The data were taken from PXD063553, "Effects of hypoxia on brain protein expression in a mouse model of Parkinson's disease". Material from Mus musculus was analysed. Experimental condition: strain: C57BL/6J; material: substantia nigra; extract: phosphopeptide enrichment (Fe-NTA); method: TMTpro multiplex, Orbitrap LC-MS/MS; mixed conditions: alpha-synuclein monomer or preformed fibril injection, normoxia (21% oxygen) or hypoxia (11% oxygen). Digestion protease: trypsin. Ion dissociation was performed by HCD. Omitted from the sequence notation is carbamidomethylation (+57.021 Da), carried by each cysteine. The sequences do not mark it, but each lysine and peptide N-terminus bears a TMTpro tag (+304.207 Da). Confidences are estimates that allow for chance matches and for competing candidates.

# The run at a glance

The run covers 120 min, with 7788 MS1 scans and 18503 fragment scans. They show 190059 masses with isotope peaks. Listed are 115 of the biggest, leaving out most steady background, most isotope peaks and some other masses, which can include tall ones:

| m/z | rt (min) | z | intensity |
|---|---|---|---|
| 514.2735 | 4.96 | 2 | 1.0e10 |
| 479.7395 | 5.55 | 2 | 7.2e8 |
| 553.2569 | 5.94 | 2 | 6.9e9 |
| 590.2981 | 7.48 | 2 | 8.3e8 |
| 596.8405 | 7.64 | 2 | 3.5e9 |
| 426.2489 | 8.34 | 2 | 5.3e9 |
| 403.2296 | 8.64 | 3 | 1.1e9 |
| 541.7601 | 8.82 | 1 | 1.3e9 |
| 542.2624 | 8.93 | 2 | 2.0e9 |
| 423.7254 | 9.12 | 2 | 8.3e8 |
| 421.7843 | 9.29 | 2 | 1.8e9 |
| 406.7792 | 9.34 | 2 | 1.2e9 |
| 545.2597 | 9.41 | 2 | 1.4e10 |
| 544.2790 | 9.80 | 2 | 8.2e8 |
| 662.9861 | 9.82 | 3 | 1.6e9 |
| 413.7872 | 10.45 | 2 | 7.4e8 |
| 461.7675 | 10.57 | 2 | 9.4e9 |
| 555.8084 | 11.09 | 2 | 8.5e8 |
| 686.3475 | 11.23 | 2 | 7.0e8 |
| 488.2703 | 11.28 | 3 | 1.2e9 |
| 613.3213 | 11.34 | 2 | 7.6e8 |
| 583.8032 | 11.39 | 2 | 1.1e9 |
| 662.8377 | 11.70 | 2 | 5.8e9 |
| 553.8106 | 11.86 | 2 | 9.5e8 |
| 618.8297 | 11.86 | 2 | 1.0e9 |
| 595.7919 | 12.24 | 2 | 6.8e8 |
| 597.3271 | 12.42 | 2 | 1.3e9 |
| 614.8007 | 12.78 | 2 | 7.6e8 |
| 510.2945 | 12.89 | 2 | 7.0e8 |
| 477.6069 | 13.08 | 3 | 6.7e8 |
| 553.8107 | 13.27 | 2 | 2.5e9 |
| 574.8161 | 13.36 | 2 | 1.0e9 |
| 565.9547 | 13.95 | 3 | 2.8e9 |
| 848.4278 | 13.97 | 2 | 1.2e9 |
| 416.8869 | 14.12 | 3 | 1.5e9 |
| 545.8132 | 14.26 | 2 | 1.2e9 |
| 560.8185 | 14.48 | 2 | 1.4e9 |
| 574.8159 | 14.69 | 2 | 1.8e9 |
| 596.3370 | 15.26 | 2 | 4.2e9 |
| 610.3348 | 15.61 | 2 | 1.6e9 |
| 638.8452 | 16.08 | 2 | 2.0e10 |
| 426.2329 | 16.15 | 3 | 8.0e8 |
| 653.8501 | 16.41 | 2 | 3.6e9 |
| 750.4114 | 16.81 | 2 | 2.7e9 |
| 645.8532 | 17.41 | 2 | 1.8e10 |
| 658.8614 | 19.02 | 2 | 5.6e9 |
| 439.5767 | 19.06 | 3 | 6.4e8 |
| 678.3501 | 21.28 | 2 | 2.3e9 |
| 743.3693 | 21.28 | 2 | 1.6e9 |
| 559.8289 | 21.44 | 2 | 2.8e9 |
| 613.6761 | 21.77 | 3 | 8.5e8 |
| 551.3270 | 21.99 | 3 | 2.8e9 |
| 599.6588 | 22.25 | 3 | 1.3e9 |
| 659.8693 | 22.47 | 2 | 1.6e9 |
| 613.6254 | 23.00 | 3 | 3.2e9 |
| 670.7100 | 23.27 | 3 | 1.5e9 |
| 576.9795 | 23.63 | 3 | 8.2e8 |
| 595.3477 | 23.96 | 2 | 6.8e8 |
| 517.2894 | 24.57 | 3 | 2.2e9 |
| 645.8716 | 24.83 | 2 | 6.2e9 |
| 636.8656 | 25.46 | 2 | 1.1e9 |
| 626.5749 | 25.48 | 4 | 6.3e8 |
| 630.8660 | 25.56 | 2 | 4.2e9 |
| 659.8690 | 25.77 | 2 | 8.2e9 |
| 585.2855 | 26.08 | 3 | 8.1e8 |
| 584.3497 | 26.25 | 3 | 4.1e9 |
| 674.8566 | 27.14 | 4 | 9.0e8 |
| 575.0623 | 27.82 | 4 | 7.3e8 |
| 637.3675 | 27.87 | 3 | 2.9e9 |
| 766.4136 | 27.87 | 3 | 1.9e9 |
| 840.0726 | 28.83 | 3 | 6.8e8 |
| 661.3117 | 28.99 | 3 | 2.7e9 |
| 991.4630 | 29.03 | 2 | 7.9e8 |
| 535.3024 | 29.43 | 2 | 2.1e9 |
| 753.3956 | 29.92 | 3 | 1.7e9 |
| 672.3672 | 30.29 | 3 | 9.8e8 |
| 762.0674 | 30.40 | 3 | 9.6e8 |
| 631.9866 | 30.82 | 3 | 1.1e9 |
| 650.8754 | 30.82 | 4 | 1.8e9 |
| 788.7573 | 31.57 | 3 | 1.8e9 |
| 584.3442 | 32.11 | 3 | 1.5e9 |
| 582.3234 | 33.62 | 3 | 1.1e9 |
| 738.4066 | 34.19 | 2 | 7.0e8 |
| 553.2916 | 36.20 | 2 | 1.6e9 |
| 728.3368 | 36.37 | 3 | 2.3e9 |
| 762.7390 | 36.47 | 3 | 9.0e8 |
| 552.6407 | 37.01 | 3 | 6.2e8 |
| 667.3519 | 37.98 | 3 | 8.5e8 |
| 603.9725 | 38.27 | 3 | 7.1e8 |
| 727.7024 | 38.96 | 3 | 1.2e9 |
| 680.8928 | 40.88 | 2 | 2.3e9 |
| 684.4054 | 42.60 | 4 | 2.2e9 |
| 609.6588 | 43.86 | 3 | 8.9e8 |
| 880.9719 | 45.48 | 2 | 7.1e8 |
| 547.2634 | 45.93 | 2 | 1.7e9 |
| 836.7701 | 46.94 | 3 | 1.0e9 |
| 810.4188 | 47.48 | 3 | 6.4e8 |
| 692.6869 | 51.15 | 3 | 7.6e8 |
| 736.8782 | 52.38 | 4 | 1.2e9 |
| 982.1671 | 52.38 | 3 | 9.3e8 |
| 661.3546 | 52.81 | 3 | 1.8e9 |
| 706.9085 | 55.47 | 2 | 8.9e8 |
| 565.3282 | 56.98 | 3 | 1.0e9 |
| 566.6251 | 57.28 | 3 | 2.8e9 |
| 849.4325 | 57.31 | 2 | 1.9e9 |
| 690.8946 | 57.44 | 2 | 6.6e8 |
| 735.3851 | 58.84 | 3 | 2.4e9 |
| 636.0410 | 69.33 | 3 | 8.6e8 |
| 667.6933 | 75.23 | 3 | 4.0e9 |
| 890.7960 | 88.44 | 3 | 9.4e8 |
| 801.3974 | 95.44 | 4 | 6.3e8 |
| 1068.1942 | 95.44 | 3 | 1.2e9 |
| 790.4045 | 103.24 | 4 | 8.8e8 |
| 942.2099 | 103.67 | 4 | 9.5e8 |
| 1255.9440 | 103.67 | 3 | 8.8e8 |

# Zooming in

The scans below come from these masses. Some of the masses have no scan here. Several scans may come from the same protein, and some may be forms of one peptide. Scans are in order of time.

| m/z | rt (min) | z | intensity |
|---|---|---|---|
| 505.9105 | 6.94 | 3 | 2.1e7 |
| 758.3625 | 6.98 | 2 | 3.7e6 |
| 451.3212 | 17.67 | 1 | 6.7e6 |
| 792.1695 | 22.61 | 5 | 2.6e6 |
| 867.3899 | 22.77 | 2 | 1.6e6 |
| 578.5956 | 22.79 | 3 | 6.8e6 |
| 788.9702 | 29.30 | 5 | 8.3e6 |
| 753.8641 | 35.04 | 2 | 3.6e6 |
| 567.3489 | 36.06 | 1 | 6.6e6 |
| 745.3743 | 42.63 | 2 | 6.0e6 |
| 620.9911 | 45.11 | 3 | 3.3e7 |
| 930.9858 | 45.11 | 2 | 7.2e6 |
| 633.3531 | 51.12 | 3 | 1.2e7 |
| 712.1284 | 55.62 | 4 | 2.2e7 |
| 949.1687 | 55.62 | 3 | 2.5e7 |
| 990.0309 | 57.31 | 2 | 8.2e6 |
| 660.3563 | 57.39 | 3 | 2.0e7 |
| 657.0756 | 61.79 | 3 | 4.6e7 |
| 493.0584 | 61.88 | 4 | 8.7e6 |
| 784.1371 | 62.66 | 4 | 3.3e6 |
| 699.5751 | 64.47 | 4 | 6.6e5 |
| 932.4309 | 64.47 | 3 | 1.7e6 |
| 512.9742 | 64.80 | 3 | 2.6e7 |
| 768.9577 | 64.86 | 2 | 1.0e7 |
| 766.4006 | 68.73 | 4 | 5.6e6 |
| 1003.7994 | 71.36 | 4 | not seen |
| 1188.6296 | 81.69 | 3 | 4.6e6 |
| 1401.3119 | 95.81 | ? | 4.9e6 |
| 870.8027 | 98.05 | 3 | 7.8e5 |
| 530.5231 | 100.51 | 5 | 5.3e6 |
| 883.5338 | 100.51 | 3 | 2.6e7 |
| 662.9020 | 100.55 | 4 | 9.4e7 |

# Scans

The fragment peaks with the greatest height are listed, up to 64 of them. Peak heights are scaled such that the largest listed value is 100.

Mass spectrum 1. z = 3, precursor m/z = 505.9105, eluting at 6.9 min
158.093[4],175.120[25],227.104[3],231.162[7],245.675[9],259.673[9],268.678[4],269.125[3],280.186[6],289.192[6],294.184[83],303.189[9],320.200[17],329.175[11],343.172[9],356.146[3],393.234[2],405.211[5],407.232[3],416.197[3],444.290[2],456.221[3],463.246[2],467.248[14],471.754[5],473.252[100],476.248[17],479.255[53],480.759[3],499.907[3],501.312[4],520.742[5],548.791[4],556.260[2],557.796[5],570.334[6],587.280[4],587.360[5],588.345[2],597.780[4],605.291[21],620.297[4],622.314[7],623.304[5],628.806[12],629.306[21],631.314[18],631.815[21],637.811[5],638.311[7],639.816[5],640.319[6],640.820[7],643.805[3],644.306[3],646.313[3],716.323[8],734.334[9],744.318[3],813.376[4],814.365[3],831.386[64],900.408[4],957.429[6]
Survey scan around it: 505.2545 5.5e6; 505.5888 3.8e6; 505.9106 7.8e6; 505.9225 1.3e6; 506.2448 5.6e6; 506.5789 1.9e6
Shortlist:
1. RGS[+79.9663]PEEATER (firm, 99%)
Source protein: Voltage-dependent N-type calcium channel subunit alpha-1B (Cacna1b, O55017)
Ion assignments:
p-H3PO4^3 473.252
b3-H3PO4^2 294.184
y7 831.386
y1 175.120
y5 605.291
y4 476.248
y6 734.334
b3^2 343.172
b2^2 259.673
y6-H2O 716.323
b1^2 231.162
b9-H3PO4^2 622.314
y9-H3PO4 957.429
b6^2 520.742
b6-H3PO4^2 471.754
b3-H3PO4 587.360
b8-H3PO4^2 557.796
y3 405.211
b2-NH3 501.312
y5-H2O 587.280
y1-NH3 158.093
y7-H2O 813.376
b8-H2O^2 597.780
y8-H3PO4 900.408
int PE 227.104
p-H2O^3 499.907
b5^2 456.221
int PEE 356.146
b5-H3PO4^2 407.232
y7^2 416.197
y7-NH3 814.365
b7^2 556.260

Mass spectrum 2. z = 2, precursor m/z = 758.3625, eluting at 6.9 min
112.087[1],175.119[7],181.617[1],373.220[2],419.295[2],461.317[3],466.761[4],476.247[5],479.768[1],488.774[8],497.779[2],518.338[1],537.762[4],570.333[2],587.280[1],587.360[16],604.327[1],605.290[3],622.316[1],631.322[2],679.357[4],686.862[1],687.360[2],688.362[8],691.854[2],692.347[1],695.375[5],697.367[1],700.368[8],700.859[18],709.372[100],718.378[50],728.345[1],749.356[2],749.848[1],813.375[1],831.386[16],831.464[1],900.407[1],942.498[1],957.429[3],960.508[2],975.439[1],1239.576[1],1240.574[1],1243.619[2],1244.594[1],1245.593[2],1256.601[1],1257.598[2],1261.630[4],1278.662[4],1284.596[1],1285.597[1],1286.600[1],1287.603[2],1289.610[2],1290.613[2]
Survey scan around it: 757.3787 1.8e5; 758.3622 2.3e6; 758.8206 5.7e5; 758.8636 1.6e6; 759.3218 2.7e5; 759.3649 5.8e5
The same neutral mass as scan 1, at another charge and at about the same time. Shared peaks include scan 1's y1, y4, y5 and y7.
Shortlist:
1. RGS[+79.9663]PEEATER (firm, 99%)
Source protein: Voltage-dependent N-type calcium channel subunit alpha-1B (Cacna1b, O55017)
Ion assignments:
p-H3PO4^2 709.372
b3-H3PO4 587.360
y7 831.386
y1 175.119
y4 476.247
b1 461.317
y9-H3PO4 957.429
y5 605.290
b9-H3PO4 1243.619
p-H2O^2 749.356
b6-H3PO4 942.498
y8-H3PO4 900.407
y5-H2O 587.280
b9-H3PO4^2 622.316
p-NH3^2 749.848
y7-H2O 813.375
R-NH3 immonium 112.087
b2 518.338

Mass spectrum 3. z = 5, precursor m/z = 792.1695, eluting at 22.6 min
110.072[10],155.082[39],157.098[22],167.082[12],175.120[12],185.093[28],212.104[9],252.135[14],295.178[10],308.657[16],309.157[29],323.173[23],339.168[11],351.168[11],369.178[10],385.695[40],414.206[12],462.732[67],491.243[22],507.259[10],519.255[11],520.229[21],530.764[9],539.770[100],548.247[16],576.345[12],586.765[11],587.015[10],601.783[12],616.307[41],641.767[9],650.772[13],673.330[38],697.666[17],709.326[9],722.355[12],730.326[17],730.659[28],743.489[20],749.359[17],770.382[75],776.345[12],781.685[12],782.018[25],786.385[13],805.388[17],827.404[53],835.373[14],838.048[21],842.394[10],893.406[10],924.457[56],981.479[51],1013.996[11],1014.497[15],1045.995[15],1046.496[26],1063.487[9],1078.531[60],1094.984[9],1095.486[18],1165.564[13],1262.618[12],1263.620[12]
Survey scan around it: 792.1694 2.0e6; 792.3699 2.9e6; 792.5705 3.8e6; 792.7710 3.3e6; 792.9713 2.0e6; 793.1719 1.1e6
Shortlist:
1. RDSDM[+15.9949]AS[+79.9663]HIQQPGGHGNPGPAPSPSPGPGPGPGASER (tentative, 60%)
2. RDS[+79.9663]DM[+15.9949]ASHIQQPGGHGNPGPAPSPSPGPGPGPGASER (speculative, 25%)
Localization is not certain.
Source protein: Asc-type amino acid transporter 1 (Slc7a10, P63115)
Ion assignments, taking the likeliest candidate:
y12^2 539.770
y8 770.382
y10^2 462.732
y12 1078.531
y10 924.457
y9 827.404
y11 981.479
y6 616.307
y8^2 385.695
int PG 155.082
y7 673.330
int PGPG 309.157
b17^3 M+1 730.659
int PS 185.093
b17-H3PO4^2 M+1 1046.496
b19^3 M+1 782.018
int PGPA 323.173
y11^2 491.243
int PS-CO 157.098
int PGGHGN 520.229
b17^2 M+1 1095.486
b17^3 730.326
y6^2 308.657
b17-H3PO4^2 1045.995
int PGP 252.135
b11^2 835.373
b8^2 650.772
b11-H3PO4^2 786.385
y13 1165.564
int PS-H2O 167.082
y14 M+1 1263.620
b2 576.345
y14 1262.618
b8-H3PO4^2 601.783
y9^2 414.206
b19^3 781.685
y1 175.120
b10-H3PO4^2 722.355
y5 519.255
int PSPG 339.168
int PGPAPS 507.259
int PSPS 369.178
H immonium 110.072
int NP 212.104
b17^2 1094.984
y12-H2O^2 530.764
b8-H2O^2 641.767

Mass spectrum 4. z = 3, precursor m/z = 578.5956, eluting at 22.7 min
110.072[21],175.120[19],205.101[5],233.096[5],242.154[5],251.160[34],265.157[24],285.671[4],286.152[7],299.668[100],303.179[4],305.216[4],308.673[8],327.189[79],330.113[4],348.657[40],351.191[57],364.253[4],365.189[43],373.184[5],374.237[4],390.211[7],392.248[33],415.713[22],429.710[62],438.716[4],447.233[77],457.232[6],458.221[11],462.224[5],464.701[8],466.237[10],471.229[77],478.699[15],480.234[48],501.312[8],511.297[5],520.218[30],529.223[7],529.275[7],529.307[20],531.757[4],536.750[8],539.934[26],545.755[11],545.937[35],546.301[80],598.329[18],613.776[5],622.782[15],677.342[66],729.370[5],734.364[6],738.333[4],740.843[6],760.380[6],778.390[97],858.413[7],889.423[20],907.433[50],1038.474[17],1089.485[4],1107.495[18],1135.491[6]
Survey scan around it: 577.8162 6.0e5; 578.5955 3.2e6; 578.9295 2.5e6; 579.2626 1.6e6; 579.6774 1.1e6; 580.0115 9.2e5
Shortlist:
1. SHS[+79.9663]METMVGSQR (firm, 99%)
Source protein: Rap1 GTPase-activating protein 2 (Rap1gap2, Q5SVL6)
Ion assignments:
b3-H3PO4^2 299.668
y7 778.390
y5 546.301
y4 447.233
y6 677.342
b5-H3PO4^2 429.710
y8 907.433
b6-H3PO4^2 480.234
b4-H3PO4^2 365.189
b3^2 348.657
p-H3PO4^3 545.937
b1 392.248
b6-H2O^2 520.218
b2^2 265.157
H immonium 110.072
b2 529.307
y8-H2O 889.423
y1 175.120
b3-H3PO4 598.329
y10-H3PO4 1107.495
y9 1038.474
y11-H3PO4^2 622.782
b5^2 478.699
b7-H3PO4^2 545.755
a2 501.312
y3 390.211
y2-NH3 286.152
b6^2 529.223
y5-NH3 529.275
b5-H3PO4 858.413
y7-H2O 760.380
b2-H2O 511.297
int TM 233.096
b4-H3PO4 729.370
y3-NH3 373.184
int TM-CO 205.101
cleaved tag 305.216
y2 303.179
a1 364.253

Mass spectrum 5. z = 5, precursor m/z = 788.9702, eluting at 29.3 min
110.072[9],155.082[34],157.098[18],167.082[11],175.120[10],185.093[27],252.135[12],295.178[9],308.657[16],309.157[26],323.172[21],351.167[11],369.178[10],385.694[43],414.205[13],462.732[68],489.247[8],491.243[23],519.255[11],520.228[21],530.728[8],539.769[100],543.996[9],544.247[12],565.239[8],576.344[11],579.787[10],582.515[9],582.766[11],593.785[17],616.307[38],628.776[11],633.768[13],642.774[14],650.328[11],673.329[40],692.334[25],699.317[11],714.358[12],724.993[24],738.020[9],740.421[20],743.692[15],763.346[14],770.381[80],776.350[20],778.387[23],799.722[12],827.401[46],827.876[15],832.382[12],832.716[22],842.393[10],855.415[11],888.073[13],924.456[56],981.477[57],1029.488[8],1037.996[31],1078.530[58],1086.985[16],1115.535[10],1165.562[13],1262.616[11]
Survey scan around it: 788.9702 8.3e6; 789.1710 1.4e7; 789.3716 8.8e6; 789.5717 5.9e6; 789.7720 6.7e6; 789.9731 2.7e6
Shortlist:
1. RDS[+79.9663]DMASHIQQPGGHGNPGPAPSPSPGPGPGPGASER (tentative, 60%)
2. RDSDMAS[+79.9663]HIQQPGGHGNPGPAPSPSPGPGPGPGASER (speculative, 35%)
Localization is not certain.
Source protein: Asc-type amino acid transporter 1 (Slc7a10, P63115)
Ion assignments, taking the likeliest candidate:
y12^2 539.769
y8 770.381
y10^2 462.732
y12 1078.530
y11 981.477
y10 924.456
y9 827.401
y8^2 385.694
y7 673.329
y6 616.307
int PG 155.082
b17-H3PO4^2 1037.996
int PS 185.093
int PGPG 309.157
b17^3 724.993
y11^2 491.243
b11-H3PO4^2 778.387
b21^3 M+1 832.716
int PGGHGN 520.228
int PGPA 323.172
b19^3 776.350
int PS-CO 157.098
b8-H3PO4^2 593.785
y6^2 308.657
b17^2 1086.985
b8^2 642.774
b10^2 763.346
b8-H2O^2 633.768
y13 1165.562
y9^2 414.205
b10-H3PO4^2 714.358
int PGP 252.135
b21^3 832.382
b2 576.344
int PS-H2O 167.082
b9-H3PO4^2 650.328
y5 519.255
y14 1262.616
b9^2 699.317
y1 175.120
int PSPS 369.178
H immonium 110.072
b6^2 530.728
b7-H2O^2 565.239

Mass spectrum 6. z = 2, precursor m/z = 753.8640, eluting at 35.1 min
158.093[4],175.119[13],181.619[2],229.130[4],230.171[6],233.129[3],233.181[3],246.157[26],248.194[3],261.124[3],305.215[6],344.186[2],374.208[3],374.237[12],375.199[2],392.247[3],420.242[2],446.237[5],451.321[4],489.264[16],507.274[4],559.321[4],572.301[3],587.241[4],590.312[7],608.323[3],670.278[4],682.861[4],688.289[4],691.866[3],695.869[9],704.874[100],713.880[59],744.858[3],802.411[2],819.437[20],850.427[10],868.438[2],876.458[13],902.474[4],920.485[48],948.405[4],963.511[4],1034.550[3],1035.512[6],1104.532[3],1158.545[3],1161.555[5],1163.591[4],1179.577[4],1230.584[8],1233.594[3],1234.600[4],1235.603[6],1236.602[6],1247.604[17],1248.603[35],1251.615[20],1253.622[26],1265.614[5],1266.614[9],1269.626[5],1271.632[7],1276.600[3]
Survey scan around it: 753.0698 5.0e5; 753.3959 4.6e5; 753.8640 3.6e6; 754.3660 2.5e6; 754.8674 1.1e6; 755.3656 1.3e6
Shortlist:
1. S[+79.9663]DTPYLAEAR (firm, 99%)
Source protein: Phosphatase and actin regulator 1 (Phactr1, Q2M3X8)
Ion assignments:
p-H3PO4^2 704.874
y8 920.485
y2 246.157
y7 819.437
b2-H3PO4 489.264
y1 175.119
b5-H3PO4 850.427
b3-H3PO4 590.312
y9 1035.512
cleaved tag 305.215
y4 446.237
y2-NH3 229.130
b8-H3PO4 1163.591
y1-NH3 158.093
b3 688.289
y8-H2O 902.474
b5 948.405
b2 587.241
b6-H3PO4 963.511
b3-H2O 670.278
y5 559.321
b7-H3PO4 1034.550
int PY 261.124
int PYL 374.208
int PY-CO 233.129
p-H2O^2 744.858
y7-NH3 802.411
y3 375.199

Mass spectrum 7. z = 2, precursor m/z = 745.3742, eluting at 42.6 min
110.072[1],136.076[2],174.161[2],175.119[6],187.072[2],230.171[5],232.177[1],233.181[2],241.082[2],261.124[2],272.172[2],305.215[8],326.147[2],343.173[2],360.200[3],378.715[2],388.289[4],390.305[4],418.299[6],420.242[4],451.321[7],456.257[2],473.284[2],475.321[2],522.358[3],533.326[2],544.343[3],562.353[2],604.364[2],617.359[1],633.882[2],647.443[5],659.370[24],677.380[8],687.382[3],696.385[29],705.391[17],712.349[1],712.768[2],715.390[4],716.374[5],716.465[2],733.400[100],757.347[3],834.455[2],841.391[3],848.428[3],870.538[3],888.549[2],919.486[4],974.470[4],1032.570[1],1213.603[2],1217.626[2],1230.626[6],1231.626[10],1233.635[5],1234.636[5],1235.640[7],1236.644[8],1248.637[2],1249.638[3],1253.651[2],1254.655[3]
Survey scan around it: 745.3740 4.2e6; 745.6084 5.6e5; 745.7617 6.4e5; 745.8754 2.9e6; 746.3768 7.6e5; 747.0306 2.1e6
Shortlist:
1. IGS[+79.9663]DPYLGQR (firm, 99%)
Source protein: Voltage-dependent N-type calcium channel subunit alpha-1B (Cacna1b, O55017)
Ion assignments:
y6 733.400
p-H3PO4^2 696.385
b4-H3PO4 659.370
cleaved tag 305.215
b1 418.299
y1 175.119
y6-NH3 716.374
y9-H3PO4 974.470
a1 390.305
b6-H3PO4 919.486
b4 757.347
b3-H3PO4 544.343
y7 848.428
y3 360.200
int PY 261.124
y4-NH3 456.257
b2 475.321
y4 473.284
y3-NH3 343.173
Y immonium 136.076
b7-H3PO4 1032.570

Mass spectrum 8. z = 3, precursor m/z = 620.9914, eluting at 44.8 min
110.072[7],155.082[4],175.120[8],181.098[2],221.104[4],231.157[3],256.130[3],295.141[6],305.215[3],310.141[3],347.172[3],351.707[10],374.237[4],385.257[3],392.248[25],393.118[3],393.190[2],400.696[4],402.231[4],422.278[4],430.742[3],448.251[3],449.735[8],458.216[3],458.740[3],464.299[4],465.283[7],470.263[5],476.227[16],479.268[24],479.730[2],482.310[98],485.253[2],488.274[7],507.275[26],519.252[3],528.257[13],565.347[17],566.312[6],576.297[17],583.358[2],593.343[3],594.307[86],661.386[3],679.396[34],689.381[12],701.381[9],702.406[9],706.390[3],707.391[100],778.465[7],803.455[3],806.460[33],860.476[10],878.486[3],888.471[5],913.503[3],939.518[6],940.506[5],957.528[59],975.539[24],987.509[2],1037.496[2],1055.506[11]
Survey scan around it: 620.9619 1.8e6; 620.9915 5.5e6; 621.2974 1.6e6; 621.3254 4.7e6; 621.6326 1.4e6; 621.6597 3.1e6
Shortlist:
1. SDSLVPGTHT[+79.9663]PPIR (firm, 99%)
Source protein: Phosphatase and actin regulator 1 (Phactr1, Q2M3X8)
Ion assignments:
b4 707.391
y4 482.310
b3 594.307
y9-H3PO4 957.528
a4 679.396
b5 806.460
b2 507.275
b1 392.248
y9-H3PO4^2 479.268
b3-H2O 576.297
y5-H3PO4 565.347
y9^2 528.257
b4-H2O 689.381
y9 1055.506
y8-H3PO4 860.476
y6-H3PO4^2 351.707
y6-H3PO4 702.406
y1 175.120
a5 778.465
H immonium 110.072
y4-NH3 465.283
a3 566.312
y4-H2O 464.299
y6^2 400.696
y7-H3PO4^2 402.231
int PG 155.082
y8-H3PO4^2 430.742
cleaved tag 305.215
y7-H3PO4 803.455
y3 385.257
y9-H2O^2 519.252
int PGT 256.130
int PGTH 393.190
y9-H2O 1037.496
y8^2 479.730

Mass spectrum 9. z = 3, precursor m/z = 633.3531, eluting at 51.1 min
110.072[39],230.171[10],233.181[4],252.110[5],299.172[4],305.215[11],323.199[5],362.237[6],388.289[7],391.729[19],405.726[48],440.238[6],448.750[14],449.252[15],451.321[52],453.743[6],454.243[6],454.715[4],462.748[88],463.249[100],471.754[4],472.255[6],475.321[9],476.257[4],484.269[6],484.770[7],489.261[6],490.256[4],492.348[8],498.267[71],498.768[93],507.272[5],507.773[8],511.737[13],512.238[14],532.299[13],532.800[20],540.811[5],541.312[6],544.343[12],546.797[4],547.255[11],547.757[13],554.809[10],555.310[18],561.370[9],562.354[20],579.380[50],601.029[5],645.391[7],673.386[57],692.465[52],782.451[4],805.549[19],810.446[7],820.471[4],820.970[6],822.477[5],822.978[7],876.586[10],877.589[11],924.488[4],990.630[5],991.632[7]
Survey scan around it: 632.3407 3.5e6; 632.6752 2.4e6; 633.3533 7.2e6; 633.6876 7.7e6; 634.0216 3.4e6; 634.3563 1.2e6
Shortlist:
1. GLS[+79.9663]EHNALLQK (firm, 99%)
Source protein: Voltage-dependent N-type calcium channel subunit alpha-1B (Cacna1b, O55017)
Ion assignments:
b6-H3PO4^2 M+1 463.249
b6-H3PO4^2 462.748
b7-H3PO4^2 498.267
b4-H3PO4 673.386
y3 692.465
y1 451.321
y2 579.380
b5-H3PO4^2 405.726
H immonium 110.072
y2-NH3 562.354
y4 805.549
b6^2 M+1 512.238
b6^2 511.737
b7^2 M+1 547.757
b3-H3PO4 544.343
b7^2 547.255
cleaved tag 305.215
b8-H3PO4^2 554.809
y5 876.586
b2 475.321
y2-H2O 561.370
b5-H3PO4 810.446
y6 M+1 991.632
b1 362.237
y6 990.630
int HN 252.110
int NAL 299.172
b5^2 454.715
b6-H3PO4 924.488

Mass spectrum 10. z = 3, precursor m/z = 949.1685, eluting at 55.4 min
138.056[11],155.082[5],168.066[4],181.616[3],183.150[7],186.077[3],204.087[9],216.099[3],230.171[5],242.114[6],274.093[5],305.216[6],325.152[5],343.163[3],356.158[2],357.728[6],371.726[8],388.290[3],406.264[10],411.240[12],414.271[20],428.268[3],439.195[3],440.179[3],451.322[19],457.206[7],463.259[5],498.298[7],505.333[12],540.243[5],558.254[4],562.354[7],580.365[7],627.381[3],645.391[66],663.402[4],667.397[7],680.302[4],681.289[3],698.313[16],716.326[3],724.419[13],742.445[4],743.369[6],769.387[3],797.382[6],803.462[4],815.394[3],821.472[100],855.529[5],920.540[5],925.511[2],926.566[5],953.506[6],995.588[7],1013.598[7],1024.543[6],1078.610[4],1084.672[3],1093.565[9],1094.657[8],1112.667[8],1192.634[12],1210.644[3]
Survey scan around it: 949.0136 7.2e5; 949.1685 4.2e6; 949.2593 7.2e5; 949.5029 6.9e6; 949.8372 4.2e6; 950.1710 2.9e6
Shortlist:
1. TVGT[+79.9663]PIASVPGSTNTGTVPGSEK (firm, 99%)
Source protein: 26S proteasome non-ATPase regulatory subunit 1 (Psmd1, Q3TXS7)
Ion assignments:
y5 821.472
b4-H3PO4 645.391
y1 451.322
y4 724.419
y5^2 411.240
b9-H2O 1192.634
b2 505.333
b1 406.264
b8-H2O 1093.565
b9-H3PO4 1112.667
y3 667.397
b8-H3PO4 1013.598
y2 580.365
int PGSTN 457.206
b3 562.354
int PGS 242.114
b7 1024.543
b6 953.506
b4 743.369
cleaved tag 305.216
y6 920.540
b6-H3PO4 855.529
int PG 155.082
b7-H3PO4 926.566
int PGSTNT 558.254
y5-H2O 803.462
b5-H3PO4 742.445
y8 1078.610
int PGST 343.163
int TN 216.099
b9 1210.644
a6 925.511

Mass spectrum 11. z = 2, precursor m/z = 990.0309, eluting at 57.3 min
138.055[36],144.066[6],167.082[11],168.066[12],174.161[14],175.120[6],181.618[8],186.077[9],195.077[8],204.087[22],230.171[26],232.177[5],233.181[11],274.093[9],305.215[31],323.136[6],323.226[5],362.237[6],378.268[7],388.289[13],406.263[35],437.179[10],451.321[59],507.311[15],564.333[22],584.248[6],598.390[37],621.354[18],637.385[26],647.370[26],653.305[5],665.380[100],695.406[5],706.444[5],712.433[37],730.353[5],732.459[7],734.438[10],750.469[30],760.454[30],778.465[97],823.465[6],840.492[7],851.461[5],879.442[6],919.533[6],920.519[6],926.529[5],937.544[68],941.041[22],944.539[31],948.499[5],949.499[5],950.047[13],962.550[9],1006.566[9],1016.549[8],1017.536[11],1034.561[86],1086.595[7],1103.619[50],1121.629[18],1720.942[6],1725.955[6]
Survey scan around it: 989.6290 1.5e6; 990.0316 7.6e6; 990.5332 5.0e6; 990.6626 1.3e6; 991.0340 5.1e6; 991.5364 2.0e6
Shortlist:
1. TTGTLPS[+79.9663]PQNFK (firm, 99%)
Source protein: MAGUK p55 subfamily member 3 (Mpp3, O88910)
Ion assignments:
b4 665.380
b5 778.465
y5 937.544
y1 451.321
y7-H3PO4 1103.619
y2 598.390
y3 712.433
b1 406.263
cleaved tag 305.215
b7-H3PO4 944.539
a5 750.469
b5-H2O 760.454
a4 637.385
b4-H2O 647.370
p-H3PO4^2 941.041
b3 564.333
b2 507.311
y6-H3PO4 1006.566
y4 840.492
a1 378.268
y4-NH3 823.465
y5-NH3 920.519
y3-NH3 695.406

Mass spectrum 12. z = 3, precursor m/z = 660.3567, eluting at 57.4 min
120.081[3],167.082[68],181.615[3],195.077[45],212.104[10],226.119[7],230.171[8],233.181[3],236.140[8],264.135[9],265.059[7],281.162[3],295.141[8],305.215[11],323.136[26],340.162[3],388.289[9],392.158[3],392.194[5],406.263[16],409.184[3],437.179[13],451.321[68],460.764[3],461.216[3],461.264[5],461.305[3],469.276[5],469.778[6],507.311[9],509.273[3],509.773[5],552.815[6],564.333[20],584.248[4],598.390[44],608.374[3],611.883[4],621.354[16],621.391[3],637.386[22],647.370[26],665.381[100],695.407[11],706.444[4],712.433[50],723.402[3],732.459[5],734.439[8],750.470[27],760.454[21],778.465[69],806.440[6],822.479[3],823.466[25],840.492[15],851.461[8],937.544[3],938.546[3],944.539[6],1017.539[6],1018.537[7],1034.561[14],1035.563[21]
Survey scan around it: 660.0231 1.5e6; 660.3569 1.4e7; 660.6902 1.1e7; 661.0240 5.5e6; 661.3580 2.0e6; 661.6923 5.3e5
Same neutral mass as scan 11, at another charge and at about the same time. Recurring here: scan 11's b3, b4, b5, y1, y2, y3, y4 and y5.
Shortlist:
1. TTGTLPS[+79.9663]PQNFK (firm, 99%)
Source protein: MAGUK p55 subfamily member 3 (Mpp3, O88910)
Ion assignments:
b4 665.381
b5 778.465
y1 451.321
y3 712.433
y2 598.390
a5 750.470
b4-H2O 647.370
y4-NH3 823.466
a4 637.386
b5-H2O 760.454
b3 564.333
b1 406.263
y4 840.492
cleaved tag 305.215
y3-NH3 695.407
b2 507.311
int PQ 226.119
int PS[+79.9663] 265.059
b7-H3PO4 944.539
y5^2 469.276
y5-NH3^2 460.764
int PQN 340.162
y5 M+1 938.546
y5 937.544
F immonium 120.081
y4-H2O 822.479

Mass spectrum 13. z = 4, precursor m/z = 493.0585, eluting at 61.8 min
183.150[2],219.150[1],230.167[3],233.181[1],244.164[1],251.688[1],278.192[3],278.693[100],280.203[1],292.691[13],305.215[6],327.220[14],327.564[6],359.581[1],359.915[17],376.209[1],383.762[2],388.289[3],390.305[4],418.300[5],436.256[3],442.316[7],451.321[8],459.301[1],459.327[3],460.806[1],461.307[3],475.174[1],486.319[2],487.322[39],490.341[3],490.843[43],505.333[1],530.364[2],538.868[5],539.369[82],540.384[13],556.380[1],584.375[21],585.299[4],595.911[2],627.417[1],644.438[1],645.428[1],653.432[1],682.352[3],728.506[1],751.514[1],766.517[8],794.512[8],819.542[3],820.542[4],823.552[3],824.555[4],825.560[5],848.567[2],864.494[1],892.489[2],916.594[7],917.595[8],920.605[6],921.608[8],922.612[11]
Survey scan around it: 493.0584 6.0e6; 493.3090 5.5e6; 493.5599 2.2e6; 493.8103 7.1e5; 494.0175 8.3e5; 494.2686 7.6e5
Shortlist:
1. LS[+79.9663]PPLPPKK (firm, 99%)
Source protein: Phosphatase and actin regulator 1 (Phactr1, Q2M3X8)
Ion assignments:
y4^2 539.369
y3^2 490.843
b2-H3PO4 487.322
b3-H3PO4 584.375
y4^3 359.915
y1 451.321
b5-H3PO4 794.512
y2^2 442.316
cleaved tag 305.215
y3^3 327.564
b1 418.300
b2 585.299
a1 390.305
b3 682.352
int PK 530.364
y5^2 595.911
b5 892.489
a5 864.494
int PPK 627.417
y6^2 644.438

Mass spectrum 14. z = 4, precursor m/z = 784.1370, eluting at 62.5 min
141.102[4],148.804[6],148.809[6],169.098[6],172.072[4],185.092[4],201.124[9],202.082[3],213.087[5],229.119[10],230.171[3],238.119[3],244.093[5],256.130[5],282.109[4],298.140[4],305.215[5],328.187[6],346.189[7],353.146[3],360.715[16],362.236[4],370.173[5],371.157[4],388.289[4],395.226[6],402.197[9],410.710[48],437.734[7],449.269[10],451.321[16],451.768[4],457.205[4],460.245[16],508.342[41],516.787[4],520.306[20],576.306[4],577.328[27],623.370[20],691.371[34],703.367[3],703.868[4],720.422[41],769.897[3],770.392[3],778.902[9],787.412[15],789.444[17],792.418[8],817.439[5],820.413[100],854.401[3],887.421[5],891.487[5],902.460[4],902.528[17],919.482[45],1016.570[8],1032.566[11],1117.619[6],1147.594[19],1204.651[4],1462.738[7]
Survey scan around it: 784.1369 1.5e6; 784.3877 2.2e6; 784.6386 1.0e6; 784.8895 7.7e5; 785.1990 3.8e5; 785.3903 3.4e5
Shortlist:
1. GSAGNEVIDLSDPASNSTNLS[+79.9663]PDGK (firm, 99%)
Source protein: NEDD4-binding protein 1 (N4bp1, Q6A037)
Ion assignments:
b6 820.413
b7 919.482
y2 508.342
y4 720.422
b5 691.371
b4 577.328
b3 520.306
y3 623.370
b9 1147.594
y6-H3PO4 902.528
y5-H3PO4 789.444
y1 451.321
y4^2 360.715
y13-H3PO4^2 787.412
b8 1032.566
int EV 229.119
b2 449.269
int LS 201.124
y7-H3PO4 1016.570
a6 792.418
b12 1462.738
int PA 169.098
y5-H3PO4^2 395.226
int VID 328.187
y8-H3PO4 1117.619
int NE 244.093
int PASN 370.173
int PAS 256.130
int DP 213.087
a7 891.487
y5 887.421
cleaved tag 305.215
y6-H3PO4^2 451.768
int PA-CO 141.102
y9-H3PO4 1204.651
int SDPA 371.157
int GN 172.072
b7-NH3 902.460
y11-H3PO4^2 M+1 703.868
int DP-CO 185.092
int PASNS 457.205
b1 362.236
int SN 202.082
int PAS-H2O 238.119
y11-H3PO4^2 703.367

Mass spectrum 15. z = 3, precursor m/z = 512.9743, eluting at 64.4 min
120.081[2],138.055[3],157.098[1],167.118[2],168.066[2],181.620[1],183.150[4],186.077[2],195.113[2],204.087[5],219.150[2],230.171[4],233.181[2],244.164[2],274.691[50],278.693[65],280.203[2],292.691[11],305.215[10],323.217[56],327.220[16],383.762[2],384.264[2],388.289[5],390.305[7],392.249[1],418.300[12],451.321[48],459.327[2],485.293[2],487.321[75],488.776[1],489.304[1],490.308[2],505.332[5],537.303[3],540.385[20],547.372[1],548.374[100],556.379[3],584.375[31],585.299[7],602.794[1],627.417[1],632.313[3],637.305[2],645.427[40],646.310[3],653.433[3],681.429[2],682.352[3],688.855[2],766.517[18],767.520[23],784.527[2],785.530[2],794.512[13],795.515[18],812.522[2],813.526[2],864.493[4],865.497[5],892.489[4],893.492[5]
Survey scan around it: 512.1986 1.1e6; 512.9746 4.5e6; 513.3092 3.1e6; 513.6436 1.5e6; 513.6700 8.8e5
Compared with scan 13, this peptide measures about 432.30 Da lighter. Shared peaks include scan 13's b1, b2, b3, b5 and y1. Moved by the same mass, divided by the ion's charge: that scan's y3^2 to 274.691 (y2^2 here), y4^2 to 323.217 (y3^2 here).
Shortlist:
1. LS[+79.9663]PPLPPK (firm, 99%)
Source protein: Phosphatase and actin regulator 1 (Phactr1, Q2M3X8)
Ion assignments:
y2 548.374
b2-H3PO4 487.321
y3^2 323.217
y2^2 274.691
y1 451.321
y3 645.427
b3-H3PO4 584.375
b5-H3PO4 794.512
b1 418.300
cleaved tag 305.215
a1 390.305
b2 585.299
a5 864.493
b5 892.489
b3 682.352
int PP-CO 167.118
b4-H3PO4 681.429
int PP 195.113
y3-H2O 627.417

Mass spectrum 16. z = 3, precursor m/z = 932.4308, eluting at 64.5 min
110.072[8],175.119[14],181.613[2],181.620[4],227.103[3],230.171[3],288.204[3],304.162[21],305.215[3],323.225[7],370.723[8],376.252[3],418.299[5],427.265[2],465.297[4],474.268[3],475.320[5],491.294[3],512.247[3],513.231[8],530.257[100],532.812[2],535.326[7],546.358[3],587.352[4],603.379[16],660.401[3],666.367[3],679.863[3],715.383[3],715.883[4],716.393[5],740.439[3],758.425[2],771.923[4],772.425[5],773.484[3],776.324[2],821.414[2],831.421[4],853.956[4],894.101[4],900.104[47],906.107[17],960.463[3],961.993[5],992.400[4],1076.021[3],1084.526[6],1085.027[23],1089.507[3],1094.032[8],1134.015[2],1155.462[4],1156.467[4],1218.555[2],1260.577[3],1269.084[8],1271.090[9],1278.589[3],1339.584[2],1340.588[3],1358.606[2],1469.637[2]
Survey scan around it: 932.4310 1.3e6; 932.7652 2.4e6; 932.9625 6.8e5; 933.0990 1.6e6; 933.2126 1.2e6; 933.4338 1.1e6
Shortlist:
1. LQNLRAS[+79.9663]CEALYSEMDPEER (firm, 99%)
Source protein: Voltage-dependent N-type calcium channel subunit alpha-1B (Cacna1b, O55017)
Ion assignments:
y4 530.257
y2 304.162
y1 175.119
y4-NH3 513.231
b7-H3PO4^2 535.326
b16-H3PO4^2 1084.526
b11-H3PO4^2 M+1 772.425
b1 418.299
b11-H3PO4^2 771.923
y8 992.400
y9 M+1 1156.467
y9 1155.462
b10-H3PO4^2 M+1 715.883
b5^2 465.297
b9-H3PO4^2 679.863
int PE 227.103
cleaved tag 305.215
y11 M+1 1340.588
b2 546.358
b3 660.401
y4-H2O 512.247
b4 773.484
b10-H3PO4^2 715.383
y11 1339.584
y6 776.324

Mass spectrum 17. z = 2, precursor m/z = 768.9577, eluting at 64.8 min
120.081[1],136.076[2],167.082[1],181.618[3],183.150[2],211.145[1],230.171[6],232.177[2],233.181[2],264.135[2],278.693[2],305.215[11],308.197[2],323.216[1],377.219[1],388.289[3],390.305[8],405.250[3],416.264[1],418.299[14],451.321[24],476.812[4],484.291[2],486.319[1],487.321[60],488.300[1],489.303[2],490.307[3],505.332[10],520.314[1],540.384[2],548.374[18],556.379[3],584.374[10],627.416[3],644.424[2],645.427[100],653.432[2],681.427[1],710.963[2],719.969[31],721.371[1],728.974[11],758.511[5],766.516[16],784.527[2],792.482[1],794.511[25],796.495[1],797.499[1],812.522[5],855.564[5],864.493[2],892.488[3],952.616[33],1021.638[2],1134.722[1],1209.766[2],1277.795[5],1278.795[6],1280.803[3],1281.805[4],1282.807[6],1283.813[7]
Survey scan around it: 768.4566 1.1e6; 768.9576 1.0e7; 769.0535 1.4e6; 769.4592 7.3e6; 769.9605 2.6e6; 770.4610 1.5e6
The same neutral mass as scan 15, at another charge and at about the same time. The peaks in common include scan 15's b1, b5, y1, y2 and y3.
Shortlist:
1. LS[+79.9663]PPLPPK (firm, 99%)
Source protein: Phosphatase and actin regulator 1 (Phactr1, Q2M3X8)
Ion assignments:
y3 645.427
b2-H3PO4 487.321
y6 952.616
p-H3PO4^2 719.969
b5-H3PO4 794.511
y1 451.321
y2 548.374
b1 418.299
cleaved tag 305.215
b3-H3PO4 584.374
a1 390.305
y5 855.564
y4 758.511
y6^2 476.812
b5 892.488
y3-H2O 627.416
int PPLP 405.250
a5 864.493
y7-H3PO4 1021.638
int PPL 308.197
int PL-CO 183.150
int PL 211.145
b4-H3PO4 681.427

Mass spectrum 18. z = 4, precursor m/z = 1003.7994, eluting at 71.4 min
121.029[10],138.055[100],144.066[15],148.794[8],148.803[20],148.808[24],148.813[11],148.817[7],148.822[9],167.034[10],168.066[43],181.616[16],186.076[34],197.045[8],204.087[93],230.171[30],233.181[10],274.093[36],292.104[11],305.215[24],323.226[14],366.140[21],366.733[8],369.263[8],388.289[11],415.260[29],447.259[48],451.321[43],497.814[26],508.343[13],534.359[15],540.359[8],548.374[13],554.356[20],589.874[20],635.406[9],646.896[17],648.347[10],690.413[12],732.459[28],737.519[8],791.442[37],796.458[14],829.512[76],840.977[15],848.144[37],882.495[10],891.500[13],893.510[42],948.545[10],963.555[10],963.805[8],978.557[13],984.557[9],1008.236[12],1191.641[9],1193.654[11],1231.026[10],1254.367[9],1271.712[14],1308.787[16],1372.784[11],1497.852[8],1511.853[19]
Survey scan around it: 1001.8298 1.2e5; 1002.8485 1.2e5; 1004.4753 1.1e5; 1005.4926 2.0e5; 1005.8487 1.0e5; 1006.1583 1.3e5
Shortlist:
1. KQELANSSDVTLPDRPLS[+79.9663]PPLTAPPTM[+15.9949]K (good, 85%)
Source protein: Rap1 GTPase-activating protein 2 (Rap1gap2, Q5SVL6)
Ion assignments:
y5-CH4SO 829.512
y5^2 447.259
y1 451.321
y5 893.510
b9^2 791.442
y5-CH4SO^2 415.260
y4-CH4SO 732.459
b3^2 497.814
cleaved tag 305.215
b4^2 554.356
b5^2 589.874
b6^2 646.896
y10-CH4SO 1308.787
b10^2 840.977
y2-CH4SO 534.359
b18-H3PO4^2 1271.712
y4 796.458
b11^2 891.500
b7^2 690.413
y10 1372.784
b11-H2O^2 882.495
y3-CH4SO 635.406
b1^2 369.263
b1 737.519

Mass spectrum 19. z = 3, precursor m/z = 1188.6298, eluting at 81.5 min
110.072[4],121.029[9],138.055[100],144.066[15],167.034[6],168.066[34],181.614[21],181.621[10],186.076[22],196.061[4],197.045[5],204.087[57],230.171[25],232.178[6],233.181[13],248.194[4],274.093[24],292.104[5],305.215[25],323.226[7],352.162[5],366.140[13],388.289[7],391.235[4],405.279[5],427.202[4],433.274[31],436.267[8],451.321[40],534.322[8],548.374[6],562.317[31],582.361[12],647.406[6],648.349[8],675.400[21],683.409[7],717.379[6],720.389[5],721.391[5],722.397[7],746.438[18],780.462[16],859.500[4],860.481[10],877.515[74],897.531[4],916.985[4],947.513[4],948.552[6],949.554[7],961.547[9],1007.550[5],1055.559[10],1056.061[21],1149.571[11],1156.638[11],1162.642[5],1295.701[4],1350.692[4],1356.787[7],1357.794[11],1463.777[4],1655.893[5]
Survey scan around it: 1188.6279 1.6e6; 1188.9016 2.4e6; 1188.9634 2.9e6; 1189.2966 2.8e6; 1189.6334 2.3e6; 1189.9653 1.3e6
Shortlist:
1. QELANSSDVTLPDRPLS[+79.9663]PPLTAPPTMK (fair, 70%)
2. QELANSSDVT[+79.9663]LPDRPLSPPLTAPPTMK (speculative, 20%)
3. QELANSS[+79.9663]DVTLPDRPLSPPLTAPPTMK (speculative, 5%)
Localization is not certain.
Source protein: Rap1 GTPase-activating protein 2 (Rap1gap2, Q5SVL6)
Ion assignments, taking the likeliest candidate:
y5 877.515
y1 451.321
b2 562.317
b1 433.274
cleaved tag 305.215
b3 675.400
b17-H3PO4^2 M+1 1056.061
b4 746.438
y4 780.462
y2 582.361
b8 1149.571
y10 M+1 1357.794
b17-H3PO4^2 1055.559
b5 860.481
a2 534.322
y10 1356.787
y3 683.409
y6 M+1 949.554
y6 948.552
a3 647.406
a1 405.279
int PPTM 427.202
b6 947.513
y5-H2O 859.500

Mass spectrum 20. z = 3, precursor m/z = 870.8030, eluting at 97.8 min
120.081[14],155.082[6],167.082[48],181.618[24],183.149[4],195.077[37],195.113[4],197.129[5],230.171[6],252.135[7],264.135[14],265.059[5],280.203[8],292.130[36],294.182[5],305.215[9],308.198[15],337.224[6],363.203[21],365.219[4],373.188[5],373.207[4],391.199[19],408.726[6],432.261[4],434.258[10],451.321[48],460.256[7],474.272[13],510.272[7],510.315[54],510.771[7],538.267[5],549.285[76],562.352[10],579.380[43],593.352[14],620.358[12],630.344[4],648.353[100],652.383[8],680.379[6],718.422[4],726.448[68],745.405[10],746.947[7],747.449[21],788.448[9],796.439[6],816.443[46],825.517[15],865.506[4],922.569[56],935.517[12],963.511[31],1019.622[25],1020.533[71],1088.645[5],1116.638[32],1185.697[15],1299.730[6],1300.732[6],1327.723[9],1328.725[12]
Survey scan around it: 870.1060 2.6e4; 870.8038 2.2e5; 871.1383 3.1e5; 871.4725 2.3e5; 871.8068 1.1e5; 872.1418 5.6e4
Shortlist:
1. EDVPAFGPPLPS[+79.9663]PPVFQK (firm, 99%)
Source protein: Rap1 GTPase-activating protein 2 (Rap1gap2, Q5SVL6)
Ion assignments:
b3 648.353
b2 549.285
b7 1020.533
y3 726.448
y5 922.569
y6^2 510.315
y1 451.321
b5 816.443
y2 579.380
b6 963.511
y6 1019.622
y8-H3PO4 1185.697
y4 825.517
int PPL 308.198
y8-H3PO4^2 593.352
F immonium 120.081
a6 935.517
a3 620.358
b10 M+1 1328.725
b1 434.258
b4 745.405
y2-NH3 562.352
b10 1327.723
a5 788.448
cleaved tag 305.215
y11-H3PO4^2 746.947
int GPP 252.135
int GP 155.082
a10 M+1 1300.732
a10 1299.730
int PS[+79.9663] 265.059
int VP 197.129
int PAFG 373.188
int PPV 294.182
y7-H3PO4 1088.645
int PP 195.113
int GPPL 365.219
b3-H2O 630.344

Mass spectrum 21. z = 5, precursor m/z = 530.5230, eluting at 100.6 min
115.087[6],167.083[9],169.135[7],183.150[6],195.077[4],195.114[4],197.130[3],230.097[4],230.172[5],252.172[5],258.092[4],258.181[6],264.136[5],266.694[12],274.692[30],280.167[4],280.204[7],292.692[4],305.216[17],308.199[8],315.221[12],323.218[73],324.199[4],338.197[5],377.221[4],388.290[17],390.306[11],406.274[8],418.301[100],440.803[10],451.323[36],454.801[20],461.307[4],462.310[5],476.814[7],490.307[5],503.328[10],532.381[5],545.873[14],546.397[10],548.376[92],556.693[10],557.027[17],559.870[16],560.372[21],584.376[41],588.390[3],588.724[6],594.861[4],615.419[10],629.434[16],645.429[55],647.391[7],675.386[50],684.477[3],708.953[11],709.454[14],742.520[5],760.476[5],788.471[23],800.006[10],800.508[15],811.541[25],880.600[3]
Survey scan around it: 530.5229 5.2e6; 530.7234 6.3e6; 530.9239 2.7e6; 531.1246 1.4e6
Relative to scan 15, the neutral mass is about 1111.68 Da heavier. The peaks in common include scan 15's b1, y1, y2, y2^2, y3 and y3^2.
Shortlist:
1. LPCLPVKLS[+79.9663]PPLPPK (firm, 99%)
Source protein: Phosphatase and actin regulator 1 (Phactr1, Q2M3X8)
Ion assignments:
b1 418.301
y2 548.376
y3^2 323.218
y3 645.429
b3 675.386
y1 451.323
y2^2 274.692
b4 788.471
cleaved tag 305.216
int PVK 629.434
b9-H3PO4^2 M+1 800.508
b7^2 M+1 709.454
b7^2 708.953
a1 390.306
int KL 546.397
b9-H3PO4^2 800.006
int PPL 308.199
y6^2 476.814
a3 647.391
int PV-CO 169.135
int VK 532.381
a4 760.476
int LPVK 742.520
int PP 195.114
int PC-CO 230.097
int PC 258.092
int PV 197.130

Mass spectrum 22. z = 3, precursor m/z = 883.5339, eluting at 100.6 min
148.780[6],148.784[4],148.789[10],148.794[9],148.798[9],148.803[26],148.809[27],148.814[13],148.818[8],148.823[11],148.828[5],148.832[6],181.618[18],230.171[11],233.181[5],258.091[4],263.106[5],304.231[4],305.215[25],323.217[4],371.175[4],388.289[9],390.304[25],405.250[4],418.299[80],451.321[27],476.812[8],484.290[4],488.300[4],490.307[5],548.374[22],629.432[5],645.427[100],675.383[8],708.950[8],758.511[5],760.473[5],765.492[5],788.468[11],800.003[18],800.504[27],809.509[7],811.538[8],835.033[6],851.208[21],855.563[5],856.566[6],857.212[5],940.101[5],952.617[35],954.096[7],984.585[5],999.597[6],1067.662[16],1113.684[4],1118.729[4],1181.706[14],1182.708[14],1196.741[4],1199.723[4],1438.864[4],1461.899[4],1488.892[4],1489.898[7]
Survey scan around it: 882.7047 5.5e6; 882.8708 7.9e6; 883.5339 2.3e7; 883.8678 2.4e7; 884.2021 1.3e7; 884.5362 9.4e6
The same neutral mass as scan 21, in a different charge state and at about the same time. Shared peaks include scan 21's b3, b4, b7^2, y1, y2, y3, y3^2 and y6^2.
Shortlist:
1. LPCLPVKLS[+79.9663]PPLPPK (firm, 99%)
Source protein: Phosphatase and actin regulator 1 (Phactr1, Q2M3X8)
Ion assignments:
y3 645.427
b1 418.299
y6 952.617
b9-H3PO4^2 M+1 800.504
y1 451.321
cleaved tag 305.215
a1 390.304
y2 548.374
b9-H3PO4^2 800.003
b4 788.468
b3 675.383
y6^2 476.812
b7^2 708.950
int PCLPVK 999.597
y4 758.511
a4 760.473
int PVK 629.432
b6 984.585
y5 855.563
b8^2 765.492
int PCL 371.175
y3^2 323.217
int PPLP 405.250
int PC 258.091

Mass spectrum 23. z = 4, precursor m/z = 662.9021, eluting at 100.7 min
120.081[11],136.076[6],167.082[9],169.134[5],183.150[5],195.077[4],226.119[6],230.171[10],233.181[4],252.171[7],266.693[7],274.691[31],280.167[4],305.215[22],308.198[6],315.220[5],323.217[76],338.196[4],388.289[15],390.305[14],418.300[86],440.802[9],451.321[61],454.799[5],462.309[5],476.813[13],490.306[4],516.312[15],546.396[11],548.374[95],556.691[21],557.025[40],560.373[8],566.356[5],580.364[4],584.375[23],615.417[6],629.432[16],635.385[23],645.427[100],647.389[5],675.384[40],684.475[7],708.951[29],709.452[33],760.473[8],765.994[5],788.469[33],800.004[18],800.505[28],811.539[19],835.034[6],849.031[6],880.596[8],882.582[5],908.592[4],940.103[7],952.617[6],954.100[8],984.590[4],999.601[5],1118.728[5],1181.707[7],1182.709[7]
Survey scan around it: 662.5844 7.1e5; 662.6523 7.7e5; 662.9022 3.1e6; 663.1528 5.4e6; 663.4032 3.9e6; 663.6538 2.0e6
The same neutral mass as scan 22, in a different charge state and at about the same time. Recurring here: scan 22's b6, b7^2, y1, y2, y3, y3^2, y6 and y6^2.
Shortlist:
1. LPCLPVKLS[+79.9663]PPLPPK (firm, 99%)
Source protein: Phosphatase and actin regulator 1 (Phactr1, Q2M3X8)
Ion assignments:
y3 645.427
y2 548.374
b1 418.300
y3^2 323.217
y1 451.321
b3 675.384
b4 788.469
b7^2 M+1 709.452
y2^2 274.691
b7^2 708.951
b9-H3PO4^2 M+1 800.505
cleaved tag 305.215
b9-H3PO4^2 800.004
int PVK 629.432
a1 390.305
y6^2 476.813
int KL 546.396
a4 760.473
int PPL 308.198
y6 952.617
a3 647.389
int PCLPVK 999.601
b6 984.590

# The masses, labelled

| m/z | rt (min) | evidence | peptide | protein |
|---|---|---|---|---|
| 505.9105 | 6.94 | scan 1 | RGS[+79.9663]PEEATER | Cacna1b |
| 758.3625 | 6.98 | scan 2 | RGS[+79.9663]PEEATER | Cacna1b |
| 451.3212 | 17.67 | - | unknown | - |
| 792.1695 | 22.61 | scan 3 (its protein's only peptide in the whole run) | RDSDM[+15.9949]AS[+79.9663]HIQQPGGHGNPGPAPSPSPGPGPGPGASER (site uncertain) | Slc7a10 (rests on one peptide) |
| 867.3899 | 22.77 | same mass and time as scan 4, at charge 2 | SHS[+79.9663]METMVGSQR | Rap1gap2 |
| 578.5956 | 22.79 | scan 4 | SHS[+79.9663]METMVGSQR | Rap1gap2 |
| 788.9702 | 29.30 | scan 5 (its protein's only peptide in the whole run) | RDS[+79.9663]DMASHIQQPGGHGNPGPAPSPSPGPGPGPGASER (site uncertain) | Slc7a10 (rests on one peptide) |
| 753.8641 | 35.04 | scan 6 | S[+79.9663]DTPYLAEAR | Phactr1 |
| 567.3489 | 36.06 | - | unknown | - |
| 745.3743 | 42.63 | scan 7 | IGS[+79.9663]DPYLGQR | Cacna1b |
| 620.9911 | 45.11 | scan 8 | SDSLVPGTHT[+79.9663]PPIR | Phactr1 |
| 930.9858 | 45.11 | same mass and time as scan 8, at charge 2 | SDSLVPGTHT[+79.9663]PPIR | Phactr1 |
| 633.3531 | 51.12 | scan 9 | GLS[+79.9663]EHNALLQK | Cacna1b |
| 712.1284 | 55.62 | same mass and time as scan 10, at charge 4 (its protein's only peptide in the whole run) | TVGT[+79.9663]PIASVPGSTNTGTVPGSEK | Psmd1 (rests on one peptide) |
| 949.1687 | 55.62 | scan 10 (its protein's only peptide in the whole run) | TVGT[+79.9663]PIASVPGSTNTGTVPGSEK | Psmd1 (rests on one peptide) |
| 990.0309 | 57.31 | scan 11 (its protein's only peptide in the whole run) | TTGTLPS[+79.9663]PQNFK | Mpp3 (rests on one peptide) |
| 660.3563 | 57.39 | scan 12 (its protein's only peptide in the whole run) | TTGTLPS[+79.9663]PQNFK | Mpp3 (rests on one peptide) |
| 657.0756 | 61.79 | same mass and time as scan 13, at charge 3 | LS[+79.9663]PPLPPKK | Phactr1 |
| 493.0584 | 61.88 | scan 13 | LS[+79.9663]PPLPPKK | Phactr1 |
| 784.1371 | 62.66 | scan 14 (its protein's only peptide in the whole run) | GSAGNEVIDLSDPASNSTNLS[+79.9663]PDGK | N4bp1 (rests on one peptide) |
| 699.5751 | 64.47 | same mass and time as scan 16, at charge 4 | LQNLRAS[+79.9663]CEALYSEMDPEER | Cacna1b |
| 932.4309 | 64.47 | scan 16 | LQNLRAS[+79.9663]CEALYSEMDPEER | Cacna1b |
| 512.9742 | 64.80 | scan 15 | LS[+79.9663]PPLPPK | Phactr1 |
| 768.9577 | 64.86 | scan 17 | LS[+79.9663]PPLPPK | Phactr1 |
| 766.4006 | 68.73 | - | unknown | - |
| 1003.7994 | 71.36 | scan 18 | KQELANSSDVTLPDRPLS[+79.9663]PPLTAPPTM[+15.9949]K | Rap1gap2 |
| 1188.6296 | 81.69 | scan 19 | QELANSSDVTLPDRPLS[+79.9663]PPLTAPPTMK (site uncertain) | Rap1gap2 |
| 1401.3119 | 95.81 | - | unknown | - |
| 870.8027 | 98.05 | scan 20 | EDVPAFGPPLPS[+79.9663]PPVFQK | Rap1gap2 |
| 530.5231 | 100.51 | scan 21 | LPCLPVKLS[+79.9663]PPLPPK | Phactr1 |
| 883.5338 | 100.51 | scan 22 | LPCLPVKLS[+79.9663]PPLPPK | Phactr1 |
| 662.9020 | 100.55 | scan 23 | LPCLPVKLS[+79.9663]PPLPPK | Phactr1 |

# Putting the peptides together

- Scans 1, 2, 7, 9 and 16: 4 peptides of Voltage-dependent N-type calcium channel subunit alpha-1B (Cacna1b, O55017). These scans cover residues 777-796, 913-922, 2219-2229 and 2242-2251 of its 2327 residues.
- Scans 4, 18, 19 and 20: 4 peptides of Rap1 GTPase-activating protein 2 (Rap1gap2, Q5SVL6). These scans cover residues 9-36, 388-405 and 486-497 of its 712 residues.
- Scans 6, 8, 13, 15, 17, 21, 22 and 23: 5 peptides of Phosphatase and actin regulator 1 (Phactr1, Q2M3X8). These scans cover residues 67-76, 95-108 and 229-244 of its 580 residues.